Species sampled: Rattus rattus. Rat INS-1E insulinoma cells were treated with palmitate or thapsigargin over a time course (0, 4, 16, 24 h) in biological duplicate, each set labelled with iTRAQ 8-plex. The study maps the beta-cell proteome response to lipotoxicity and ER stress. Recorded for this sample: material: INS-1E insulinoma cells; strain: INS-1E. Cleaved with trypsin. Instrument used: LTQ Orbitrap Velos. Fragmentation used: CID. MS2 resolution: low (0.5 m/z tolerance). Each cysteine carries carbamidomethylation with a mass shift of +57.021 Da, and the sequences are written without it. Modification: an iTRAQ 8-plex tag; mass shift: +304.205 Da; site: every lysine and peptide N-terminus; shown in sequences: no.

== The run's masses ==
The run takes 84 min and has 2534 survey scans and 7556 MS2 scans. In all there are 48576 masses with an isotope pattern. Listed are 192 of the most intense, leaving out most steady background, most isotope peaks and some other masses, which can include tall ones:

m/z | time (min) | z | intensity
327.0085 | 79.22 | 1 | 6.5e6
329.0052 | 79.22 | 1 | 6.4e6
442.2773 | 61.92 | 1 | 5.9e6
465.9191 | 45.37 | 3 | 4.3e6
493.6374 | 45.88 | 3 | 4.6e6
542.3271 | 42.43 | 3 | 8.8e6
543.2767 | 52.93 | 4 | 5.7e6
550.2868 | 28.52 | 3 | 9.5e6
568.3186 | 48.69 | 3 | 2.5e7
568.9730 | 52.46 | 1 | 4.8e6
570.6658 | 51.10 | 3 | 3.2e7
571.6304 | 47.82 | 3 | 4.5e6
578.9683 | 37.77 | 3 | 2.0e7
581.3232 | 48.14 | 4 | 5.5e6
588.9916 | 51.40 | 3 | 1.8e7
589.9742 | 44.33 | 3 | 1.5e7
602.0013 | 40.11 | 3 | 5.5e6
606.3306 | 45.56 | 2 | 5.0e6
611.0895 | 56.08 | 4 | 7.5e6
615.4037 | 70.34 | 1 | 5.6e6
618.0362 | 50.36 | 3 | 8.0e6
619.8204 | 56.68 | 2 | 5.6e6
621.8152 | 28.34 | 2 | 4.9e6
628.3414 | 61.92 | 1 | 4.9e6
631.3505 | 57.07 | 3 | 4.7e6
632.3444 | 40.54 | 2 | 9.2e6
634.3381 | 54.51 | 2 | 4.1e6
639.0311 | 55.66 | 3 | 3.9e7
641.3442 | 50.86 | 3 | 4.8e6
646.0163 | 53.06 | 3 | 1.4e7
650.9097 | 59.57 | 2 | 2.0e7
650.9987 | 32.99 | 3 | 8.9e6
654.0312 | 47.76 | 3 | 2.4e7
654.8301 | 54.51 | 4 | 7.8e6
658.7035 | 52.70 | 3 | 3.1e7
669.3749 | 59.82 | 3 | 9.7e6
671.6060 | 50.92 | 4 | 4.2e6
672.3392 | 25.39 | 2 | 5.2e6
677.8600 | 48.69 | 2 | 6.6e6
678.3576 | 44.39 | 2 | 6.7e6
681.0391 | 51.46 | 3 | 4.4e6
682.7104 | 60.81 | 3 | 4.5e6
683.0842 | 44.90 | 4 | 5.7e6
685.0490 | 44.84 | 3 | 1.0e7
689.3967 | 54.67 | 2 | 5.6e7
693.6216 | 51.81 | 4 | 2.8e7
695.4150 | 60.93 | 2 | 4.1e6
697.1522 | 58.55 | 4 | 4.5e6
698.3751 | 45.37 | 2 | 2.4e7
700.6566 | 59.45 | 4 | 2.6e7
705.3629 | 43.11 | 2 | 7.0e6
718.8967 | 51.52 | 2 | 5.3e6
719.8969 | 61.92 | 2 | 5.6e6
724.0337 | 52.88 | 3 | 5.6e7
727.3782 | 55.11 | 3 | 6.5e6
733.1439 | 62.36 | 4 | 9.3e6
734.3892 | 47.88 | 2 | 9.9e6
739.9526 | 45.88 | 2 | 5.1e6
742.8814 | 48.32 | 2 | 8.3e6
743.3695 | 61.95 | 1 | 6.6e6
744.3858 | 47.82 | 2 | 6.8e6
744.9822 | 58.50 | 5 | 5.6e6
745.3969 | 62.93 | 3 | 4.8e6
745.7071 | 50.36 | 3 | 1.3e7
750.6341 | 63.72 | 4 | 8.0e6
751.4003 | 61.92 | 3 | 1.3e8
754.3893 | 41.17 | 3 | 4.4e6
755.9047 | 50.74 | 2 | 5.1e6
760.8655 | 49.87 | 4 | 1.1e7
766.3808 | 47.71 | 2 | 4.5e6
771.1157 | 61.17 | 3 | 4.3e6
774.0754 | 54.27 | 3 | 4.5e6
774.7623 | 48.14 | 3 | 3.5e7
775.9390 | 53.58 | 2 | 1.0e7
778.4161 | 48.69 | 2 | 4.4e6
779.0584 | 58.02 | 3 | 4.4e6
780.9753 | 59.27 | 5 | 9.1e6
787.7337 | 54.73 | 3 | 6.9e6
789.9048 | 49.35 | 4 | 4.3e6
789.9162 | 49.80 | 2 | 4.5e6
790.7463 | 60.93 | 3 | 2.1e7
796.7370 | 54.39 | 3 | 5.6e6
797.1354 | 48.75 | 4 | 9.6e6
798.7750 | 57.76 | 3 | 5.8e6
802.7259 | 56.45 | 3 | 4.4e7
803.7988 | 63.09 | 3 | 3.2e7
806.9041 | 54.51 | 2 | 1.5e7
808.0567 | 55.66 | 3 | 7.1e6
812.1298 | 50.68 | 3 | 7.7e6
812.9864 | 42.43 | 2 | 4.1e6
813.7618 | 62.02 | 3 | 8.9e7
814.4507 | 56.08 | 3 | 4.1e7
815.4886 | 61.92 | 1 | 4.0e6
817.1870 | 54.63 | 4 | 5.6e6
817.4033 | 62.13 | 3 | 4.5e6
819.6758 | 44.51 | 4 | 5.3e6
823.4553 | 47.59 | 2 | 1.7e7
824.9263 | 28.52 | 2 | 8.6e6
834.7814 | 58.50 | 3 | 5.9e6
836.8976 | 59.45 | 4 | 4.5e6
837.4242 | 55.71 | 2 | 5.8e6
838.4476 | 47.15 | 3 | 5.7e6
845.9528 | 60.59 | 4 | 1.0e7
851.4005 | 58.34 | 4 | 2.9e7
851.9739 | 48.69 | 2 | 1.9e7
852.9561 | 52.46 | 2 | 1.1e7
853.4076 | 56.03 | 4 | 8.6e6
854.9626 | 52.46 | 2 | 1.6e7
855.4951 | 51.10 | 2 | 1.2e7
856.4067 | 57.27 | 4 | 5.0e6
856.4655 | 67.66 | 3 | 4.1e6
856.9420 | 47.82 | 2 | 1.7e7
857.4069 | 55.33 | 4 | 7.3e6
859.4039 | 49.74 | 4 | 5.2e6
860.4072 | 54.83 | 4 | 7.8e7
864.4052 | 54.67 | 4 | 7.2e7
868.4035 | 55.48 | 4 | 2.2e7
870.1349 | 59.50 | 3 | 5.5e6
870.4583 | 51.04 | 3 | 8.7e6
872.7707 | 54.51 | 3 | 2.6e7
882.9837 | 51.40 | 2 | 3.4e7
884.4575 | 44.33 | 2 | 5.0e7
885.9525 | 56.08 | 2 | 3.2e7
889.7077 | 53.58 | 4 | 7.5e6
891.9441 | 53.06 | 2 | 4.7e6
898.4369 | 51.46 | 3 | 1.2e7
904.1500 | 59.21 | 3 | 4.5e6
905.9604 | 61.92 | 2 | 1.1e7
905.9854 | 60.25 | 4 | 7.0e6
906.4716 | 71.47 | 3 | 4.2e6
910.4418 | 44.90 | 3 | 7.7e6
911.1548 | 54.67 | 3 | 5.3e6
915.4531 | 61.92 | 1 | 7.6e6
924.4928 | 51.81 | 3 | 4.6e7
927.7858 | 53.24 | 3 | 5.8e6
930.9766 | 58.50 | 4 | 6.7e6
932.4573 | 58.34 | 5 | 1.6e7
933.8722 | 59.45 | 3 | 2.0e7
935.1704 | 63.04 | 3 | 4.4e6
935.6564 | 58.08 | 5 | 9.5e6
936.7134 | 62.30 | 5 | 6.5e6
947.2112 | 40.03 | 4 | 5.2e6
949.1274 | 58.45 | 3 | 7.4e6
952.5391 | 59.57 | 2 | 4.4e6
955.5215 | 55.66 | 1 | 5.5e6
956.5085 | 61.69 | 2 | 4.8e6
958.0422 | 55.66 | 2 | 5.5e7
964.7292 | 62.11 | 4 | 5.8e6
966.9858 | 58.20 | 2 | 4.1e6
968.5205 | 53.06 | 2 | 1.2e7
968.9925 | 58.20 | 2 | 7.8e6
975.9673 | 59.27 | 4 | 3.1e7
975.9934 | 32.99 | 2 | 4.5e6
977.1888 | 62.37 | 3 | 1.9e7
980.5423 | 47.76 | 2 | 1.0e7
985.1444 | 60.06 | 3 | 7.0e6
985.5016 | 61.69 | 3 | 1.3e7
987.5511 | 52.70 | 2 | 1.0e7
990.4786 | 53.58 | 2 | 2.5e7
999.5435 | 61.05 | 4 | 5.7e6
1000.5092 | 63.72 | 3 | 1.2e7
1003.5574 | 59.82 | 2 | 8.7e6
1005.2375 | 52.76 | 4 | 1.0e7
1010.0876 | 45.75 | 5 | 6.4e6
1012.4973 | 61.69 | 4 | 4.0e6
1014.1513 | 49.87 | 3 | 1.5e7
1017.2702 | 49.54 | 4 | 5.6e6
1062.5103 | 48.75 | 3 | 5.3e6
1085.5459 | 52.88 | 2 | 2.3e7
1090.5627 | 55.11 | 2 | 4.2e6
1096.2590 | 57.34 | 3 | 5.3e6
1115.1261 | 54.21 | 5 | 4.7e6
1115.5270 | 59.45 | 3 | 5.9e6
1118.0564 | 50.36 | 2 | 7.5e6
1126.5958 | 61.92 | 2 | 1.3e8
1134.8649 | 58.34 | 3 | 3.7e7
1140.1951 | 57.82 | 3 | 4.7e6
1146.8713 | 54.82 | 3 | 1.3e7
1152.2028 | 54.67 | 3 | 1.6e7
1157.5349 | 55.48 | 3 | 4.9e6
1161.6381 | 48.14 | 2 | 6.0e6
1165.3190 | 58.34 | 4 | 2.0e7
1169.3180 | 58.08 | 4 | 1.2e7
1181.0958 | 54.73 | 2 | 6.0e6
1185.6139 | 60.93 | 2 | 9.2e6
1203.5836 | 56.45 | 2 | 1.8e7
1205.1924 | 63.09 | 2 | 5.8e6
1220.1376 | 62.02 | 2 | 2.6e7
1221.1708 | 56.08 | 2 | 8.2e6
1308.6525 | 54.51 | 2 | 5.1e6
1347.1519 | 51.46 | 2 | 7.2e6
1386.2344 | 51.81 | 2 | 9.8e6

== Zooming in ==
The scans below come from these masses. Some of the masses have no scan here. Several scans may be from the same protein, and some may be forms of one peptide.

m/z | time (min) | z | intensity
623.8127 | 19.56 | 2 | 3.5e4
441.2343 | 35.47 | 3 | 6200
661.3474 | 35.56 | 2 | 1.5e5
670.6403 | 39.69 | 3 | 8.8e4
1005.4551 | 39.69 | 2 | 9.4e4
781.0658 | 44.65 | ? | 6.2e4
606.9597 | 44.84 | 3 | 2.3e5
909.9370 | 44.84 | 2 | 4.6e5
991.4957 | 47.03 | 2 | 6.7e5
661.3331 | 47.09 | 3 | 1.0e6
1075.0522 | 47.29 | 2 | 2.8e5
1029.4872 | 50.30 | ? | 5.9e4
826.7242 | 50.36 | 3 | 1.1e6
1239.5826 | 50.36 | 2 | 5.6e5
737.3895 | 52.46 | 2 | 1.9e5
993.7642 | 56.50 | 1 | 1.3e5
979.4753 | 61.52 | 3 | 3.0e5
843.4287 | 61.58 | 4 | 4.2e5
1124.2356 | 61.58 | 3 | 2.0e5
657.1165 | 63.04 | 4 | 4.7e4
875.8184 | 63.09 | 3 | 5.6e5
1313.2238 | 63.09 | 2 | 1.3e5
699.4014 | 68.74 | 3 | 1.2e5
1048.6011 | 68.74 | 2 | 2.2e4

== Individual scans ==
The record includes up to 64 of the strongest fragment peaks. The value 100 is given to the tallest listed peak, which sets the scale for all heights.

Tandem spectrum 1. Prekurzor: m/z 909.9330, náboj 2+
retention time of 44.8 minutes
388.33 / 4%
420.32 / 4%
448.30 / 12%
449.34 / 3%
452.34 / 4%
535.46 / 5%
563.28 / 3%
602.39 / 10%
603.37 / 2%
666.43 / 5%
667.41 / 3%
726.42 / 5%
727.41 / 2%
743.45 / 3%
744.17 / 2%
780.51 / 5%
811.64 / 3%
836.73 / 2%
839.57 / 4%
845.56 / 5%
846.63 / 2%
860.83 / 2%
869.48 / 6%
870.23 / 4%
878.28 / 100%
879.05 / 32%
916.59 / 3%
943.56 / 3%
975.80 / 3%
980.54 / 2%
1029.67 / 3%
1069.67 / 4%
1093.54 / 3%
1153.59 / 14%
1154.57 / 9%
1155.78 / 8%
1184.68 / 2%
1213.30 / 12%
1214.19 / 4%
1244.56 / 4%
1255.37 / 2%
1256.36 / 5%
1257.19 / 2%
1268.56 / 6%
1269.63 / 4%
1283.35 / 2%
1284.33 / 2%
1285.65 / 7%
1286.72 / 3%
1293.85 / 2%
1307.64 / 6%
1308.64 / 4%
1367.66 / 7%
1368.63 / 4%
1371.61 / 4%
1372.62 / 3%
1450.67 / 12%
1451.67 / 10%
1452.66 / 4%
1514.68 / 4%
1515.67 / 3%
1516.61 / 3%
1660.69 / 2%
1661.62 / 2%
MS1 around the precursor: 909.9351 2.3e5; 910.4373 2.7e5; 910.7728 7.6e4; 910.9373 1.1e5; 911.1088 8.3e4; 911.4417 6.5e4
Marked peaks:
1153.59 y9+
448.30 y3+
1154.57 y9+ isotope
1367.66 y11+
1268.56 y10+
780.51 b4+
726.42 y5+
666.43 b3+
1368.63 y11+ isotope
420.32 y6++
1269.63 y10+ isotope
1371.61 b9+
839.57 y6+
452.34 b1+
1372.62 b9+ isotope
1093.54 b7+
563.28 y4+
449.34 y3+ isotope
727.41 y5+ isotope
980.54 b6+
First choice: M[Oxidation]VDNEAIYDICR - 99%

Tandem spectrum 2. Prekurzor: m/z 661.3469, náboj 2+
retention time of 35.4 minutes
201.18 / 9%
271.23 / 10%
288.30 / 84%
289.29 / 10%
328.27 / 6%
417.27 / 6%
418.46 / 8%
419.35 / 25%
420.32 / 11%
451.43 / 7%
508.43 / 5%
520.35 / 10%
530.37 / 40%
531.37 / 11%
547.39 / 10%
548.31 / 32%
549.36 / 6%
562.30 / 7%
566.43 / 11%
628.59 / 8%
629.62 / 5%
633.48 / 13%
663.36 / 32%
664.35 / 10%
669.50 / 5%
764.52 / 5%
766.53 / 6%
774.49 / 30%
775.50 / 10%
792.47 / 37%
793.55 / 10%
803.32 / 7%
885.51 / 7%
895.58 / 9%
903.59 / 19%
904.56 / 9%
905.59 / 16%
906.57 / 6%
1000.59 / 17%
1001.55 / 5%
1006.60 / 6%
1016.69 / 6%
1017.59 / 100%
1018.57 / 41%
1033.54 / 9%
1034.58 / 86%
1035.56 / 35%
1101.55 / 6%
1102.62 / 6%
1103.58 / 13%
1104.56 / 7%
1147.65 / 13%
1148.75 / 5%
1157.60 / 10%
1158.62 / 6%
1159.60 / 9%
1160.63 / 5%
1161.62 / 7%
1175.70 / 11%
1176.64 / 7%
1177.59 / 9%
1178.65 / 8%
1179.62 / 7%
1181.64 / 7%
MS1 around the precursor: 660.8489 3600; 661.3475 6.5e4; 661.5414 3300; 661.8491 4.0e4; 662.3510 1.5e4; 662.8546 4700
Marked peaks:
1017.59 b6-NH3+
1034.58 b6+
288.30 y2+
1018.57 b6-NH3+ isotope
530.37 y4+
792.47 b4+
1035.56 b6+ isotope
663.36 b3+
548.31 b2+
774.49 y6+
419.35 b1+
903.59 y7+
905.59 b5+
1147.65 b7+
775.50 y6+ isotope
664.35 b3+ isotope
271.23 y2-NH3+
520.35 a2+
793.55 b4+ isotope
904.56 y7+ isotope
885.51 y7-H2O+
1016.69 b6-H2O+
1006.60 a6+
417.27 y3+
549.36 b2+ isotope
906.57 b5+ isotope
1148.75 b7+ isotope
764.52 a4+
First choice: NEDELELR - 99%

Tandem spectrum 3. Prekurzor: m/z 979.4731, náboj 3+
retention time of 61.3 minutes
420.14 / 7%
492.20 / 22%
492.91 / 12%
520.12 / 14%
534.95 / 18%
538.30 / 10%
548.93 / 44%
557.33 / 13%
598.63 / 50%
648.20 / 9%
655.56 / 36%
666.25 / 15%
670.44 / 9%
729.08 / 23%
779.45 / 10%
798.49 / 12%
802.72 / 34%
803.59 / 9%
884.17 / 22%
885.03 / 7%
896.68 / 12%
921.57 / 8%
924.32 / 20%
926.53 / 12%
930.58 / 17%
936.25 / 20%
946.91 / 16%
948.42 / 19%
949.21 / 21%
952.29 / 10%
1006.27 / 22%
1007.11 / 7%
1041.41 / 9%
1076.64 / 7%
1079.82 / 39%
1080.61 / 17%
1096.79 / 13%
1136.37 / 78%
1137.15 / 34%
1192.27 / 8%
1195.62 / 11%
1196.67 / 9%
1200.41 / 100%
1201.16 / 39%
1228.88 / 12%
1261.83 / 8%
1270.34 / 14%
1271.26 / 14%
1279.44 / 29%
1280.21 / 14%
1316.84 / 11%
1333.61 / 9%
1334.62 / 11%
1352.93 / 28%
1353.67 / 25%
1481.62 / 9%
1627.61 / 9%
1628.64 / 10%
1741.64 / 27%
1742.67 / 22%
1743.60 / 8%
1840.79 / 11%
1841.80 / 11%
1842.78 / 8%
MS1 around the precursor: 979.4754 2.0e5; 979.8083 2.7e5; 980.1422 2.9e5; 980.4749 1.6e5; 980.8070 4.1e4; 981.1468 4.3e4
Marked peaks:
1200.41 b17++
1136.37 b16++
598.63 b8++
548.93 b7++
1079.82 b15++
655.56 b9++
802.72 b11++
1279.44 b19++
1352.93 b20++
1741.64 y14+
729.08 b10++
492.20 b6++
1006.27 b14++
1742.67 y14+ isotope
884.17 b12++
948.42 b13++
666.25 y6+
1270.34 b19-H2O++
557.33 b2+
1096.79 b7+
1228.88 b18++
798.49 b4+
926.53 y8+ or b5+
1841.80 y15+ isotope
1195.62 b8+
1840.79 y15+
1628.64 y13+ isotope
779.45 y7+
538.30 y5+
670.44 b3+
1627.61 y13+
1041.41 y9+
1333.61 y11+
1196.67 b8+ isotope
420.14 b1+
First choice: DHLQQGIVNFM[Oxidation]YEDFLQGTM[Oxidation]TI - 99%

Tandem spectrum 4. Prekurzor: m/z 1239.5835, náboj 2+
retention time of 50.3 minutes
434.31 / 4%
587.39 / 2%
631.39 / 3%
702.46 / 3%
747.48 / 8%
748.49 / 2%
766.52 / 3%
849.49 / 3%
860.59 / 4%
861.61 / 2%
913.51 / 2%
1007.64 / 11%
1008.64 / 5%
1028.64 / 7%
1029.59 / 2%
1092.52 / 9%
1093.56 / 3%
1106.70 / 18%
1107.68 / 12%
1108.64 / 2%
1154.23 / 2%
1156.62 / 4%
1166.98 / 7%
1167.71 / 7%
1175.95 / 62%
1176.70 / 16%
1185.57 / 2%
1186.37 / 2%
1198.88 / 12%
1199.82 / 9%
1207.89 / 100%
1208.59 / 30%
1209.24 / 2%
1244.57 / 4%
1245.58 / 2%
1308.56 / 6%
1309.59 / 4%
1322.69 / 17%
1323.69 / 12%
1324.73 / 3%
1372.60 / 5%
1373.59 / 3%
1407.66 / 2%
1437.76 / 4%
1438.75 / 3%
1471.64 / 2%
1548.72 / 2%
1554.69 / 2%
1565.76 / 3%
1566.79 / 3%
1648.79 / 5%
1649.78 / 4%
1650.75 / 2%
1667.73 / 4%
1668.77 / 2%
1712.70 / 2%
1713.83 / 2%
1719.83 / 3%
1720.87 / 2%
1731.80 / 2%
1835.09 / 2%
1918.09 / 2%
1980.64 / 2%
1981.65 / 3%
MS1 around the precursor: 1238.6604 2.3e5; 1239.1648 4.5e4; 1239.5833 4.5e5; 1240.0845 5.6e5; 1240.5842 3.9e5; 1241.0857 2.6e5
Marked peaks:
1106.70 y9+
1322.69 y11+
1323.69 y11+ isotope
1107.68 y9+ isotope
1007.64 y8+
747.48 y6+
1008.64 y8+ isotope
1372.60 b9+
860.59 y7+
434.31 b1+
1156.62 b7+
1437.76 y12+
1565.76 y13+
1438.75 y12+ isotope
1566.79 y13+ isotope
766.52 b4+
1373.59 b9+ isotope
913.51 b5+
1471.64 b10+
1731.80 b12+
587.39 y5+
861.61 y7+ isotope
First choice: EM[Oxidation]NAM[Oxidation]QDTDVFICTTPLR - 99%

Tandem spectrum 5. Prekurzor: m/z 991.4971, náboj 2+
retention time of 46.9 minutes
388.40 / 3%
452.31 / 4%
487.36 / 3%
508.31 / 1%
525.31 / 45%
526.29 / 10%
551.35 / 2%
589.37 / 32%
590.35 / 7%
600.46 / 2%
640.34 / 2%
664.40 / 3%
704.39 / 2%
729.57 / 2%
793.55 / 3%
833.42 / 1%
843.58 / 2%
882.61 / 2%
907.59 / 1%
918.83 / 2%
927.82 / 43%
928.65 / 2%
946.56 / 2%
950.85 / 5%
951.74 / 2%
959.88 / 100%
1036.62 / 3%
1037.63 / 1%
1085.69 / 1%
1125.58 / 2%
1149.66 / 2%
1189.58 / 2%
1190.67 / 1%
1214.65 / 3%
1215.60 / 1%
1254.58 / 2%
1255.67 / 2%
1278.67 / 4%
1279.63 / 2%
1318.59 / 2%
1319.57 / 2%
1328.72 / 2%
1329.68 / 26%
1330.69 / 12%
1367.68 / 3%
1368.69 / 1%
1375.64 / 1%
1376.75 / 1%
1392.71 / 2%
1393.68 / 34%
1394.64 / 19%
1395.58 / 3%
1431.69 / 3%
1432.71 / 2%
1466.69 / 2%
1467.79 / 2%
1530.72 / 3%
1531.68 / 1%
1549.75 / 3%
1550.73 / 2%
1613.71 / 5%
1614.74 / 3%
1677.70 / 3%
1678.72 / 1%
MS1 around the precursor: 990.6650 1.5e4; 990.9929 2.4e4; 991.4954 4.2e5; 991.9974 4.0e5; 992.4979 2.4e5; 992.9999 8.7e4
Marked peaks:
1393.68 b9+
589.37 y5+
1394.64 b9+ isotope
590.35 y5+ isotope
1278.67 b8+
452.31 b1+
664.40 b3+
793.55 b4+
1036.62 b6+
1431.69 y12+
1530.72 y13+
551.35 b2+
1189.58 y10+
1318.59 y11+
704.39 y6+
1279.63 b8+ isotope
1319.57 y11+ isotope
946.56 y8+
1149.66 b7+
1432.71 y12+ isotope
1531.68 y13+ isotope
1037.63 b6+ isotope
1190.67 y10+ isotope
First choice: M[Oxidation]VIENELEDPAVM[Oxidation]R - 99%

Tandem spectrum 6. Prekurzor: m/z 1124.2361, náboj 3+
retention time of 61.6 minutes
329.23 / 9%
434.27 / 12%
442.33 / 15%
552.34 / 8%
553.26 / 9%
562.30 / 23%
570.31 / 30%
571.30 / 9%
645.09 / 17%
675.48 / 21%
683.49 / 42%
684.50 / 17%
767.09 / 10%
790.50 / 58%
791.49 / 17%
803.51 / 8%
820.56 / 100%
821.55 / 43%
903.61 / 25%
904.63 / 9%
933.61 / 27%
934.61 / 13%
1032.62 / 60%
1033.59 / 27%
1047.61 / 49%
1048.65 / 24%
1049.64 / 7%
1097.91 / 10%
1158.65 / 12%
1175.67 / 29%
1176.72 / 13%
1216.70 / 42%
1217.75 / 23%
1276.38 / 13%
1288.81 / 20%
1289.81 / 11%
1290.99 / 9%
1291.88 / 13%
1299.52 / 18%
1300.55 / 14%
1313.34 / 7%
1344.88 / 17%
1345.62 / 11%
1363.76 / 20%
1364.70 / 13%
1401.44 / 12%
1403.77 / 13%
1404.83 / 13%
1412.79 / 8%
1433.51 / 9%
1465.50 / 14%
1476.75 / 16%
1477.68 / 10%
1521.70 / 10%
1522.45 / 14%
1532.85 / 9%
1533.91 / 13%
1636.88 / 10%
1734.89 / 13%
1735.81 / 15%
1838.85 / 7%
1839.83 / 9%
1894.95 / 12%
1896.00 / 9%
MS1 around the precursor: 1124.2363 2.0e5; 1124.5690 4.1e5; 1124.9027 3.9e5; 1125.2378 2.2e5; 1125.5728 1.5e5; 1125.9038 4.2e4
Marked peaks:
820.56 y7+
1032.62 b6+
790.50 b4+
1047.61 y9+
821.55 y7+ isotope
1216.70 b8+
683.49 y6+
570.31 y5+
1175.67 y10+
1033.59 b6+ isotope
933.61 y8+
903.61 b5+
1048.65 y9+ isotope
1217.75 b8+ isotope
562.30 b2+
675.48 b3+
1363.76 b9+
1288.81 y11+
1344.88 b20++
684.50 y6+ isotope
791.49 b4+ isotope
645.09 y11++
1476.75 b10+
442.33 y4+
1735.81 y15+ isotope
1465.50 b22++
934.61 y8+ isotope
1176.72 y10+ isotope
1276.38 b19++
1403.77 y12+
1734.89 y15+
1364.70 b9+ isotope
434.27 b1+
1894.95 y16+
1401.44 b21++
1158.65 y10-NH3+
1289.81 y11+ isotope
1521.70 b23++
1636.88 b11+
1477.68 b10+ isotope
767.09 y13++
571.30 y5+ isotope
1896.00 y16+ isotope
1839.83 b13+ isotope
904.63 b5+ isotope
329.23 y3+
1532.85 y13+
803.51 y7-NH3+
552.34 y5-H2O+ or b7++
1838.85 b13+
First choice: EQIDLEALM[Oxidation]LCSDEDLQNIHLQLGPR - 99%

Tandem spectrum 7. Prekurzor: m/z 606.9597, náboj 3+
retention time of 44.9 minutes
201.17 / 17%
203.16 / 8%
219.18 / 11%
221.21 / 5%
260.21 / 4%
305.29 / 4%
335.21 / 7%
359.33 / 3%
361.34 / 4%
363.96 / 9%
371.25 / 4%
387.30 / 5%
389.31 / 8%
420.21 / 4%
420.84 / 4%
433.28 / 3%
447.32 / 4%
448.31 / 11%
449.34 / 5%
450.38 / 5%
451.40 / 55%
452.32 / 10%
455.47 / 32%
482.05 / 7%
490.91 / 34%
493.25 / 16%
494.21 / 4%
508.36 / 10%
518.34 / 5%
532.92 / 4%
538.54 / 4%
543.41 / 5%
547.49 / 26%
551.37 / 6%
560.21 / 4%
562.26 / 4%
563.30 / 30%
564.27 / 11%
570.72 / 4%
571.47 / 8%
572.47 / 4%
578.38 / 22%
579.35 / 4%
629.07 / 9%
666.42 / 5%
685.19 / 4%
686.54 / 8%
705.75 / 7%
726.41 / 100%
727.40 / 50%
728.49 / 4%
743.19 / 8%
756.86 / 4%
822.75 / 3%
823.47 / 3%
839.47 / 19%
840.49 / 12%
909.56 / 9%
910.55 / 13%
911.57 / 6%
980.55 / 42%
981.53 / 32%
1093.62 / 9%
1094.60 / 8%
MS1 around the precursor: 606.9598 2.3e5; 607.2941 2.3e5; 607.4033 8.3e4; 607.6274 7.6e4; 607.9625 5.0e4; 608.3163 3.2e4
Same neutral mass as scan 1, at another charge and at about the same time. Recurring here: that scan's b3+, b6+, b7+, y3+, y4+, y5+, y6+ and y6++.
Marked peaks:
726.41 y5+
727.40 y5+ isotope
980.55 b6+
490.91 b6++
455.47 b5++ or y7++
981.53 b6+ isotope
563.30 y4+
547.49 b7++
839.47 y6+
910.55 y7+
840.49 y6+ isotope
564.27 y4+ isotope
448.31 y3+
1093.62 b7+
909.56 b5+
363.96 y5++
629.07 b8++
686.54 b9++
1094.60 b7+ isotope
335.21 y2+
551.37 b2+
911.57 y7+ isotope
666.42 b3+
420.21 y6++
First choice: M[Oxidation]VDNEAIYDICR - 99%

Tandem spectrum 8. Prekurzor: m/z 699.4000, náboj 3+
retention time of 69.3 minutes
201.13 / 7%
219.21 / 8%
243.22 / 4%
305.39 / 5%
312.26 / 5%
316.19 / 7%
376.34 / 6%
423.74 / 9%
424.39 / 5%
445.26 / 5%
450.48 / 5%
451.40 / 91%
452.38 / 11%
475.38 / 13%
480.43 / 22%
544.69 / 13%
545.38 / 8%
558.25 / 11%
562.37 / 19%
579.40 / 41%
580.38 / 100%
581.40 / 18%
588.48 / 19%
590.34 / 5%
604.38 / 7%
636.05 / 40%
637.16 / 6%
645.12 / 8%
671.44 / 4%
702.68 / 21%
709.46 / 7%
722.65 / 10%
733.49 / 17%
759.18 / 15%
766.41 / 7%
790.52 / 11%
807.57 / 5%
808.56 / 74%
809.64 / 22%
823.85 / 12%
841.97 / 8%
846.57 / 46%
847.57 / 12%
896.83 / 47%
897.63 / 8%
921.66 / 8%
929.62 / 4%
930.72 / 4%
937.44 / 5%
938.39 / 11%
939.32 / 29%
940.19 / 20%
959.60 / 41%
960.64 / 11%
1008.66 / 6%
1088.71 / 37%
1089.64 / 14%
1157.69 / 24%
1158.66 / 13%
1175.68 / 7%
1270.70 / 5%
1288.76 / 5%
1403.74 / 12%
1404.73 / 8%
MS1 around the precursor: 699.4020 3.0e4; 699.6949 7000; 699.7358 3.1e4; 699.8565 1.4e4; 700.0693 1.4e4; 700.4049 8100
Marked peaks:
580.38 y2+
451.40 y1+
808.56 y4+
846.57 b5+
579.40 b8-H2O++
959.60 b6+
636.05 b9-H2O++
1088.71 b7+
1157.69 b8-H2O+
480.43 b6++
809.64 y4+ isotope
702.68 b10++
562.37 y2-H2O+
588.48 b8++
581.40 y2+ isotope
733.49 b4+
759.18 b11++
1089.64 b7+ isotope
1158.66 b8-H2O+ isotope
475.38 b2+
544.69 b7++
1403.74 b10+
823.85 b12++
847.57 b5+ isotope
452.38 y1+ isotope
960.64 b6+ isotope
790.52 y4-H2O+
645.12 b9++
921.66 y5+
1404.73 b10+ isotope
604.38 b3+
1175.68 b8+
376.34 b1+
1008.66 y6+
1270.70 b9-H2O+
1288.76 b9+
First choice: AVEELLESLDLEK - 99%

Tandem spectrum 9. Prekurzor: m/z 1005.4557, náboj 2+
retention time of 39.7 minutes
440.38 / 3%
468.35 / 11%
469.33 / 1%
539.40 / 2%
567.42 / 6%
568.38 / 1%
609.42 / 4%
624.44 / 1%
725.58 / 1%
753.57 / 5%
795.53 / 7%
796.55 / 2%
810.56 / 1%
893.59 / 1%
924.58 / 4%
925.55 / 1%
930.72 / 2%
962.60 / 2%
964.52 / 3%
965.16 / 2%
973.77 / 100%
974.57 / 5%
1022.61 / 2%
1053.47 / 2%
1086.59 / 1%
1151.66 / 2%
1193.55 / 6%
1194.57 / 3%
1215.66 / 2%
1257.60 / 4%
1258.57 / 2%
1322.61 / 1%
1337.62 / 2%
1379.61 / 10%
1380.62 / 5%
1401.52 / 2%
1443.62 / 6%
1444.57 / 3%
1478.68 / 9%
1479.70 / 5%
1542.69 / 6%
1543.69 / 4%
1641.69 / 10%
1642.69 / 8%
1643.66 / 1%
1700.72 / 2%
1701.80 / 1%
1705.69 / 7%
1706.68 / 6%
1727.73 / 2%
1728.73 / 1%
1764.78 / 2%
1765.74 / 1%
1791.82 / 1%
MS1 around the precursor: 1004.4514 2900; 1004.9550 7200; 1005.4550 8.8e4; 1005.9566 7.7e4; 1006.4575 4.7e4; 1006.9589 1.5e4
Marked peaks:
468.35 b1+
795.53 y7+
567.42 b2+
1542.69 y14+
1443.62 y13+
753.57 b4+
924.58 y8+
609.42 y5+
1543.69 y14+ isotope
1257.60 y11+
1444.57 y13+ isotope
440.38 a1+
796.55 y7+ isotope
1258.57 y11+ isotope
1215.66 b8+
539.40 a2+
1086.59 b7+
624.44 b3+
469.33 b1+ isotope
925.55 y8+ isotope
568.38 b2+ isotope
810.56 b5+
First choice: YVGEGM[Oxidation]EEGEFSEAR - 99%

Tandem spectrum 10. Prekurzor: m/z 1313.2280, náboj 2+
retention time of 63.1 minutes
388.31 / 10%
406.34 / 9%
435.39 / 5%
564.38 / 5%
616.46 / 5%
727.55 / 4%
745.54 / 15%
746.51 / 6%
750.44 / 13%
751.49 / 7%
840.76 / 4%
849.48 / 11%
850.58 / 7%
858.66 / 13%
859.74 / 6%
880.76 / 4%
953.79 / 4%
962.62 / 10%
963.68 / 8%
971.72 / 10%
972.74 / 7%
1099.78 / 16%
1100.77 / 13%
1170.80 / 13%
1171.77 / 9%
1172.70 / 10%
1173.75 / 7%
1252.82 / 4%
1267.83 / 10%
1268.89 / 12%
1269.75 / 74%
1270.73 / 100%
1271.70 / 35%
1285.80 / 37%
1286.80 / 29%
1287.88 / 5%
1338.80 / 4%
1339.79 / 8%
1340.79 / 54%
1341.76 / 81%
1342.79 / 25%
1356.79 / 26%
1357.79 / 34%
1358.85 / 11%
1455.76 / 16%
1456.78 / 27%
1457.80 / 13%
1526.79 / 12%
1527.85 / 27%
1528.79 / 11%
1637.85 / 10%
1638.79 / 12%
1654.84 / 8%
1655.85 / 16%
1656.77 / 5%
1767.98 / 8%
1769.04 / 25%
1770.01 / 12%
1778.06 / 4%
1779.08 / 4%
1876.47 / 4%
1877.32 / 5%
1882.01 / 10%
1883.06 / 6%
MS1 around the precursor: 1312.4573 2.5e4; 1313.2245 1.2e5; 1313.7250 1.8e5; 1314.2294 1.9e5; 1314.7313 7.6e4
Marked peaks:
1269.75 y11+
1340.79 y12+
1285.80 b9+
1286.80 b9+ isotope
1356.79 b10+
1455.76 y13+
1099.78 b7+
745.54 b4+
1170.80 b8+
858.66 b5+
750.44 y6+
1100.77 b7+ isotope
1268.89 b9-NH3+
1526.79 y14+
1638.79 y15-NH3+ isotope
849.48 y7+
1267.83 b9-H2O+
1637.85 y15-NH3+
1172.70 y10+
971.72 b6+
962.62 y8+
1171.77 b8+ isotope
406.34 b1+
1767.98 y16+
1339.79 b10-NH3+
1654.84 y15+
972.74 b6+ isotope
850.58 y7+ isotope
1173.75 y10+ isotope
751.49 y6+ isotope
859.74 b5+ isotope
746.51 b4+ isotope
616.46 b3+
564.38 y4+
435.39 y3+
840.76 b5-H2O+
727.55 b4-H2O+
1338.80 b10-H2O+
953.79 b6-H2O+
1252.82 y11-NH3+
First choice: TPIEILQADAPPIIVGEEYPR - 99%

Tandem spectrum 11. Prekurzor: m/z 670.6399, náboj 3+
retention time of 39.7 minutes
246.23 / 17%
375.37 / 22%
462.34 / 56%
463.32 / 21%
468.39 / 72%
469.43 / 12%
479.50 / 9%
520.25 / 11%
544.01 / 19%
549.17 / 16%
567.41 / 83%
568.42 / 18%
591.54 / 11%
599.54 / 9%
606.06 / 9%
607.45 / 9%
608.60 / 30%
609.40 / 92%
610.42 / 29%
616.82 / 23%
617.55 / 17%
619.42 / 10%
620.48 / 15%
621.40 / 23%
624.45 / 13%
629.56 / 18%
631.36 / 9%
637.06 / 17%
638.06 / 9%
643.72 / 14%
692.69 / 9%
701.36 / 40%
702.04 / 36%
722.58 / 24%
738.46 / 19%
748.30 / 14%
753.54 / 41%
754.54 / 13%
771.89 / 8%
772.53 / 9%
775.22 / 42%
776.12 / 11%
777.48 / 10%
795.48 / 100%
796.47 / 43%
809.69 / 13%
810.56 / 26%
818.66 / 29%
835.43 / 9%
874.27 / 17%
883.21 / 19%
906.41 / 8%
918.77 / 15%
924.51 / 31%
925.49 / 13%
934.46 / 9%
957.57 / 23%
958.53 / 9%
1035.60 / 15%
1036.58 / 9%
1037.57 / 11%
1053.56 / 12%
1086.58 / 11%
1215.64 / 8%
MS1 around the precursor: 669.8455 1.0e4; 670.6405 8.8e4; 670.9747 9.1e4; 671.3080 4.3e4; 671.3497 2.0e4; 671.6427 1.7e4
Same neutral mass as scan 9, in a different charge state and at about the same time. Shared peaks include scan 9's b3+, b4+, b5+, b7+, b8+, y5+, y7+ and y8+.
Marked peaks:
795.48 y7+
609.40 y5+
567.41 b2+
468.39 b1+
462.34 y4+
796.47 y7+ isotope
775.22 b11++
753.54 b4+
701.36 b10++
924.51 y8+
608.60 b8++
610.42 y5+ isotope
818.66 b12++
810.56 b5+
722.58 y13++
957.57 b6+
375.37 y3+
463.32 y4+ isotope
883.21 b13++
738.46 y6+
544.01 b7++
568.42 b2+ isotope
629.56 y11++
246.23 y2+
637.06 b9++
918.77 b14++
620.48 y11-H2O++
809.69 b12-H2O++
624.45 b3+
925.49 y8+ isotope
754.54 b4+ isotope
1053.56 y9+
469.43 b1+ isotope
1086.58 b7+
777.48 y7-H2O+
958.53 b6+ isotope
599.54 b8-H2O++
1215.64 b8+
906.41 y8-H2O+
771.89 y14++
First choice: YVGEGM[Oxidation]EEGEFSEAR - 99%

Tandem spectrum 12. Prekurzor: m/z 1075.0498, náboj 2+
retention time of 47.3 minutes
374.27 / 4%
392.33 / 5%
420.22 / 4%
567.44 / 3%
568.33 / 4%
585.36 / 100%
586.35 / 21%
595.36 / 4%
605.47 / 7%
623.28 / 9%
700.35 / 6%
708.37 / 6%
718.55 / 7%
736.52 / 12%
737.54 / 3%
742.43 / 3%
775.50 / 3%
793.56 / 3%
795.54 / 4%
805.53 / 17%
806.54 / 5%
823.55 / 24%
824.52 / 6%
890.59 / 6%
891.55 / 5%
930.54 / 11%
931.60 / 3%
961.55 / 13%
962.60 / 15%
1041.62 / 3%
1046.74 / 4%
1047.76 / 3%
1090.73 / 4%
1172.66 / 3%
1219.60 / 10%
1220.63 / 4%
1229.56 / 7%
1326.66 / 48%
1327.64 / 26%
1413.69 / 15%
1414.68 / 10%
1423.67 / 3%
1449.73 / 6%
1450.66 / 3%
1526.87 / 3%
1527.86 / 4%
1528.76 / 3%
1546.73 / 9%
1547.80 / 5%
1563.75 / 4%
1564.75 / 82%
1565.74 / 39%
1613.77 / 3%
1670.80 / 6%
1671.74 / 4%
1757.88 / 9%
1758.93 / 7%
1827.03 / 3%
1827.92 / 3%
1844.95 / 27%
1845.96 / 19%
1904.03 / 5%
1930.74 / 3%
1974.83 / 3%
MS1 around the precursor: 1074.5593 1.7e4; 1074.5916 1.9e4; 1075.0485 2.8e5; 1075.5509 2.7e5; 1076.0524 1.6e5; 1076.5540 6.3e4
Marked peaks:
585.36 y5+
1564.75 b13+
1326.66 y12+
1565.74 b13+ isotope
1327.64 y12+ isotope
823.55 b6+
586.35 y5+ isotope
805.53 b6-H2O+
1413.69 y13+
736.52 b5+
930.54 y8+
1219.60 b10+
1414.68 y13+ isotope
1757.88 y17+
1546.73 b13-H2O+
623.28 b4+
605.47 b4-H2O+
718.55 b5-H2O+
1229.56 y11+
1758.93 y17+ isotope
708.37 a5+
700.35 y6+
824.52 b6+ isotope
1670.80 y16+
1449.73 b12+
1904.03 b16+
392.33 b1+
806.54 b6-H2O+ isotope
1547.80 b13-H2O+ isotope
1220.63 b10+ isotope
568.33 y5-NH3+
795.54 a6+
1090.73 b9+
1671.74 y16+ isotope
595.36 a4+
1526.87 y14+
1041.62 y9-H2O+
1450.66 b12+ isotope
737.54 b5+ isotope
1613.77 y15+
931.60 y8+ isotope
1974.83 b17+
567.44 y5-H2O+
1172.66 y10+
First choice: SSGSLSPGLETEDPLEAR - 99%

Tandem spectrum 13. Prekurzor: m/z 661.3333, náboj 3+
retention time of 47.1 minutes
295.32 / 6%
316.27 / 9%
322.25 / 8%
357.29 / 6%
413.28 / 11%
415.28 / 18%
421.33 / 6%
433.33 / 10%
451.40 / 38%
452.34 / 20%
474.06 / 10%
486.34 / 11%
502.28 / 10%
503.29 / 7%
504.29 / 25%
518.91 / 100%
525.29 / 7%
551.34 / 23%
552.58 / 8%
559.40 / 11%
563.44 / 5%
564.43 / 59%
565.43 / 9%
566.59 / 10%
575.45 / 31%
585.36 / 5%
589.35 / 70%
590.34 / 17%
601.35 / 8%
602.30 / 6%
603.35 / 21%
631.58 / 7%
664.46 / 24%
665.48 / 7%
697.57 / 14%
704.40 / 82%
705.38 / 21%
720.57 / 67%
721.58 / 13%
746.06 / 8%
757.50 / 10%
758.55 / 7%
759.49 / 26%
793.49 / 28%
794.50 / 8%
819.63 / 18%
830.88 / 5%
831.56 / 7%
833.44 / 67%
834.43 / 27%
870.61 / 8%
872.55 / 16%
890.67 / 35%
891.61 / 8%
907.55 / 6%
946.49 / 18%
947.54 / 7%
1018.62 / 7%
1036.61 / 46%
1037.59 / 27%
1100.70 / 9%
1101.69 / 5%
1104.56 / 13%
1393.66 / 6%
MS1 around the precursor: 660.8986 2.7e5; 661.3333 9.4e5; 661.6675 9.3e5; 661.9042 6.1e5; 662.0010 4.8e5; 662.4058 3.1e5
Same neutral mass as scan 5, in a different charge state and at about the same time. Shared peaks include scan 5's b2+, b3+, b4+, b6+, b9+, y5+, y6+ and y8+.
Marked peaks:
518.91 b6++
704.40 y6+
589.35 y5+
833.44 y7+
1036.61 b6+
575.45 b7++
793.49 b4+
834.43 y7+ isotope
1037.59 b6+ isotope
664.46 b3+
551.34 b2+
705.38 y6+ isotope
946.49 y8+
590.34 y5+ isotope
697.57 b9++
474.06 y8++
566.59 b7-H2O++
322.25 y2+
746.06 b10++
794.50 b4+ isotope
665.48 b3+ isotope
947.54 y8+ isotope
1018.62 b6-H2O+
1393.66 b9+
907.55 b5+
295.32 y5++
421.33 y3+
830.88 b12++
First choice: M[Oxidation]VIENELEDPAVM[Oxidation]R - 99%

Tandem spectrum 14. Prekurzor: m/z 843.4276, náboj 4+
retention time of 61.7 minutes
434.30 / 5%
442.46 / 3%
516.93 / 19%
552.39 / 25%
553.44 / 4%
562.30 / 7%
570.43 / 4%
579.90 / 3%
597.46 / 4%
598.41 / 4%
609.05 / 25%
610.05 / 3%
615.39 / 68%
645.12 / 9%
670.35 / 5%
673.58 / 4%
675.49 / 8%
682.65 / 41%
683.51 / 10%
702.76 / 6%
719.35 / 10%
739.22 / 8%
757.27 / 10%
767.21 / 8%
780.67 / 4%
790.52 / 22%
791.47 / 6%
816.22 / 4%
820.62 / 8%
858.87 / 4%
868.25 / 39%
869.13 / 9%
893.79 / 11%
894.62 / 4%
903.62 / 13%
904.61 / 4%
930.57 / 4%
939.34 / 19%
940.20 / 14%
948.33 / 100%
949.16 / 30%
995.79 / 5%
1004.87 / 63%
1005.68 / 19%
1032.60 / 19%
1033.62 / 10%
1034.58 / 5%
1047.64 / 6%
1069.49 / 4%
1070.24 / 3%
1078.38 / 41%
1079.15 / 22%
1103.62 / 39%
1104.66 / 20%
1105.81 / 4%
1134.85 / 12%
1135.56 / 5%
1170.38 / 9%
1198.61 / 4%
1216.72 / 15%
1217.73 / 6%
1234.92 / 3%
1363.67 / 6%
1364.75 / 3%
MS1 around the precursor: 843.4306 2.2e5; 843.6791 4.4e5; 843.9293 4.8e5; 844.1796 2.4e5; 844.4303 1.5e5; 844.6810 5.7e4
The same neutral mass as scan 6, in a different charge state and at about the same time. Shared peaks include that scan's b9+, y4+, y5+, y6+, y7+, y9+, y11++ and y13++.
Marked peaks:
948.33 y16++
1004.87 y17++
1078.38 y18++
682.65 b9++
1103.62 b7+
868.25 y15++
609.05 b8++
552.39 y5-H2O+ or b7++
790.52 b4+
1104.66 b7+ isotope
516.93 b6++
1032.60 b6+
1216.72 b8+
903.62 b5+
1134.85 y19++
719.35 y18+++
683.51 y6+
1033.62 b6+ isotope
645.12 y11++
1170.38 y20++
675.49 b3+
767.21 y13++
820.62 y7+
562.30 b2+
1047.64 y9+
1217.73 b8+ isotope
791.47 b4+ isotope
1363.67 b9+
434.30 b1+
904.61 b5+ isotope
570.43 y5+
442.46 y4+
1364.75 b9+ isotope
First choice: EQIDLEALM[Oxidation]LCSDEDLQNIHLQLGPR - 99%

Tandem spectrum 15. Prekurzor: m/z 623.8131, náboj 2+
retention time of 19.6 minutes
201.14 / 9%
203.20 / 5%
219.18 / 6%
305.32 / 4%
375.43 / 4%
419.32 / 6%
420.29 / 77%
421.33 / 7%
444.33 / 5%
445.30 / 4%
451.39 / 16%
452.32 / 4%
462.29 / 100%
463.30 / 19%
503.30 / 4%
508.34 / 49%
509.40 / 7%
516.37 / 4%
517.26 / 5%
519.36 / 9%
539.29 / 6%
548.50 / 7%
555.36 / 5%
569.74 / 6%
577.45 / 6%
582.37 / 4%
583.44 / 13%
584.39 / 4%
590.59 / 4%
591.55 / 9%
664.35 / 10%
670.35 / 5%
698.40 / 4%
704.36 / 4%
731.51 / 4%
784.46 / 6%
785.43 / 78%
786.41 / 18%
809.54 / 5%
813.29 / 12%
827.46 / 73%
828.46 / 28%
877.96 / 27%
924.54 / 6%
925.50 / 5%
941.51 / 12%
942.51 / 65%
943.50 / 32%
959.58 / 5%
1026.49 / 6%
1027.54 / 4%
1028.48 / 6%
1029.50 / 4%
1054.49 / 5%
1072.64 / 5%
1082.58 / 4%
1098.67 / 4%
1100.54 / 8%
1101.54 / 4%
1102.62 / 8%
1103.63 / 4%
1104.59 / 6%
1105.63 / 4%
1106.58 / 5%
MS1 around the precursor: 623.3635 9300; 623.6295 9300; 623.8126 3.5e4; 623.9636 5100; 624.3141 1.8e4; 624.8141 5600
Marked peaks:
462.29 y4+
785.43 b4+
420.29 b1+
827.46 y7+
828.46 y7+ isotope
463.30 y4+ isotope
786.41 b4+ isotope
583.44 b2+
941.51 b6-H2O+
664.35 y6+
421.33 b1+ isotope
577.45 y5+
959.58 b6+
555.36 a2+
670.35 b3+
444.33 y4-H2O+
1072.64 b7+
1054.49 b7-H2O+
375.43 y3+
584.39 b2+ isotope
First choice: DYSDSSLR - 99%

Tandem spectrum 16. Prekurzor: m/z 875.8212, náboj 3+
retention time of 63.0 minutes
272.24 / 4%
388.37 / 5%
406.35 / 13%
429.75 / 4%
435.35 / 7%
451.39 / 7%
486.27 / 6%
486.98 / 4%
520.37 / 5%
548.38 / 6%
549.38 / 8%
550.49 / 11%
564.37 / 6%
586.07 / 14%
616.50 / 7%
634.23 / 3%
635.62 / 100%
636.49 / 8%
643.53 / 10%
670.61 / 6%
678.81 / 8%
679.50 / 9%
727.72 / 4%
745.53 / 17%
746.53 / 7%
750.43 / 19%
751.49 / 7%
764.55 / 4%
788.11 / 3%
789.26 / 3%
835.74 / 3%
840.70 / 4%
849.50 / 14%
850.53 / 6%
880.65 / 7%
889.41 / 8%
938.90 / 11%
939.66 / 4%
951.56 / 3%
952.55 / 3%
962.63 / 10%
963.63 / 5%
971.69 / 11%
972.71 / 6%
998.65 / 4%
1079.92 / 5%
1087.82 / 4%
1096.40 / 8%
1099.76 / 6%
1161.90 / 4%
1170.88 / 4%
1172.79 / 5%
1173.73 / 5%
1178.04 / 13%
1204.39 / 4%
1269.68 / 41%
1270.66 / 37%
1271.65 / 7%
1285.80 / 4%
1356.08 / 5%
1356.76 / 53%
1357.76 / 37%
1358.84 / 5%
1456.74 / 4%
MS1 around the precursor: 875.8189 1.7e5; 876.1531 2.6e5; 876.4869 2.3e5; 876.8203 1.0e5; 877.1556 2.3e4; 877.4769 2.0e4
The same neutral mass as scan 10, in a different charge state and at about the same time. The peaks in common include that scan's b10+, y3+, y4+, y6+, y7+, y8+, y10+ and y11+.
Marked peaks:
635.62 y11++
1356.76 b10+
1269.68 y11+
1357.76 b10+ isotope
1270.66 y11+ isotope
750.43 y6+
745.53 b4+
586.07 b8++
849.50 y7+
1178.04 b19++
406.35 b1+
550.49 b7++
971.69 b6+
938.90 b15++
962.63 y8+
643.53 b9++
1096.40 b18++
616.50 b3+
751.49 y6+ isotope
435.35 y3+
746.53 b4+ isotope
972.71 b6+ isotope
1099.76 b7+
850.53 y7+ isotope
564.37 y4+
963.63 y8+ isotope
1172.79 y10+
1173.73 y10+ isotope
1285.80 b9+
1170.88 b8+
272.24 y2+
First choice: TPIEILQADAPPIIVGEEYPR - 99%

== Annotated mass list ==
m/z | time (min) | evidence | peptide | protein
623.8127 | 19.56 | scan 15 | DYSDSSLR | Tnks1bp1
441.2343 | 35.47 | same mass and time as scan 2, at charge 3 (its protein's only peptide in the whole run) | NEDELELR | Sorbs2 (rests on one peptide)
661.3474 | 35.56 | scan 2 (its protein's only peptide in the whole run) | NEDELELR | Sorbs2 (rests on one peptide)
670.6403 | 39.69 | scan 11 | YVGEGM[Oxidation]EEGEFSEAR | Tuba1a (or a close relative)
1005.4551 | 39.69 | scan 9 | YVGEGM[Oxidation]EEGEFSEAR | Tuba1a (or a close relative)
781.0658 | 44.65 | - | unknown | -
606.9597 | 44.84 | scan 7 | M[Oxidation]VDNEAIYDICR | Tuba1a (or a close relative)
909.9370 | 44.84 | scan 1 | M[Oxidation]VDNEAIYDICR | Tuba1a (or a close relative)
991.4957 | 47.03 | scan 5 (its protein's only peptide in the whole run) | M[Oxidation]VIENELEDPAVM[Oxidation]R | Patl1 (rests on one peptide)
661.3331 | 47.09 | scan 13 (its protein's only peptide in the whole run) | M[Oxidation]VIENELEDPAVM[Oxidation]R | Patl1 (rests on one peptide)
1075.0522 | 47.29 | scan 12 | SSGSLSPGLETEDPLEAR | Tnks1bp1
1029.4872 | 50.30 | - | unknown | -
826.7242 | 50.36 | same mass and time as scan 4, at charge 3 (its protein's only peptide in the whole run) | EM[Oxidation]NAM[Oxidation]QDTDVFICTTPLR | Nt5c (rests on one peptide)
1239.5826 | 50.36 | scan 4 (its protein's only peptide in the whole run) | EM[Oxidation]NAM[Oxidation]QDTDVFICTTPLR | Nt5c (rests on one peptide)
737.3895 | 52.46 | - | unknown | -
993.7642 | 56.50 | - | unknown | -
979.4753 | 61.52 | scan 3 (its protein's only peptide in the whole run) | DHLQQGIVNFM[Oxidation]YEDFLQGTM[Oxidation]TI | Gca (rests on one peptide)
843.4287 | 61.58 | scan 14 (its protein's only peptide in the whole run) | EQIDLEALM[Oxidation]LCSDEDLQNIHLQLGPR | Anks4b (rests on one peptide)
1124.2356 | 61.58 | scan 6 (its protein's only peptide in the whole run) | EQIDLEALM[Oxidation]LCSDEDLQNIHLQLGPR | Anks4b (rests on one peptide)
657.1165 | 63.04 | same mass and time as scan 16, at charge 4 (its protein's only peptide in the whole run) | TPIEILQADAPPIIVGEEYPR | Otud6b (rests on one peptide)
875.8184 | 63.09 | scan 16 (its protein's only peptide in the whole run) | TPIEILQADAPPIIVGEEYPR | Otud6b (rests on one peptide)
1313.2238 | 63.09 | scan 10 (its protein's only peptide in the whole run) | TPIEILQADAPPIIVGEEYPR | Otud6b (rests on one peptide)
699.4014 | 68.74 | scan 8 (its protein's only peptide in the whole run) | AVEELLESLDLEK | Myo18a (rests on one peptide)
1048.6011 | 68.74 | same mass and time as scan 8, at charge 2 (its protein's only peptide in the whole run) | AVEELLESLDLEK | Myo18a (rests on one peptide)

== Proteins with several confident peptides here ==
- Scans 1, 7, 9 and 11: 2 peptides of Tubulin alpha-1A chain (Tuba1a, P68370, Rattus norvegicus). These scans cover residues 203-214 and 408-422 of its 451 residues. Each could also come from a close relative.
- Scans 12 and 15: 2 peptides of Tankyrase 1 binding protein 1 (Tnks1bp1, D3ZF26, Rattus norvegicus). These scans cover residues 948-955 and 1355-1372 of its 1705 residues.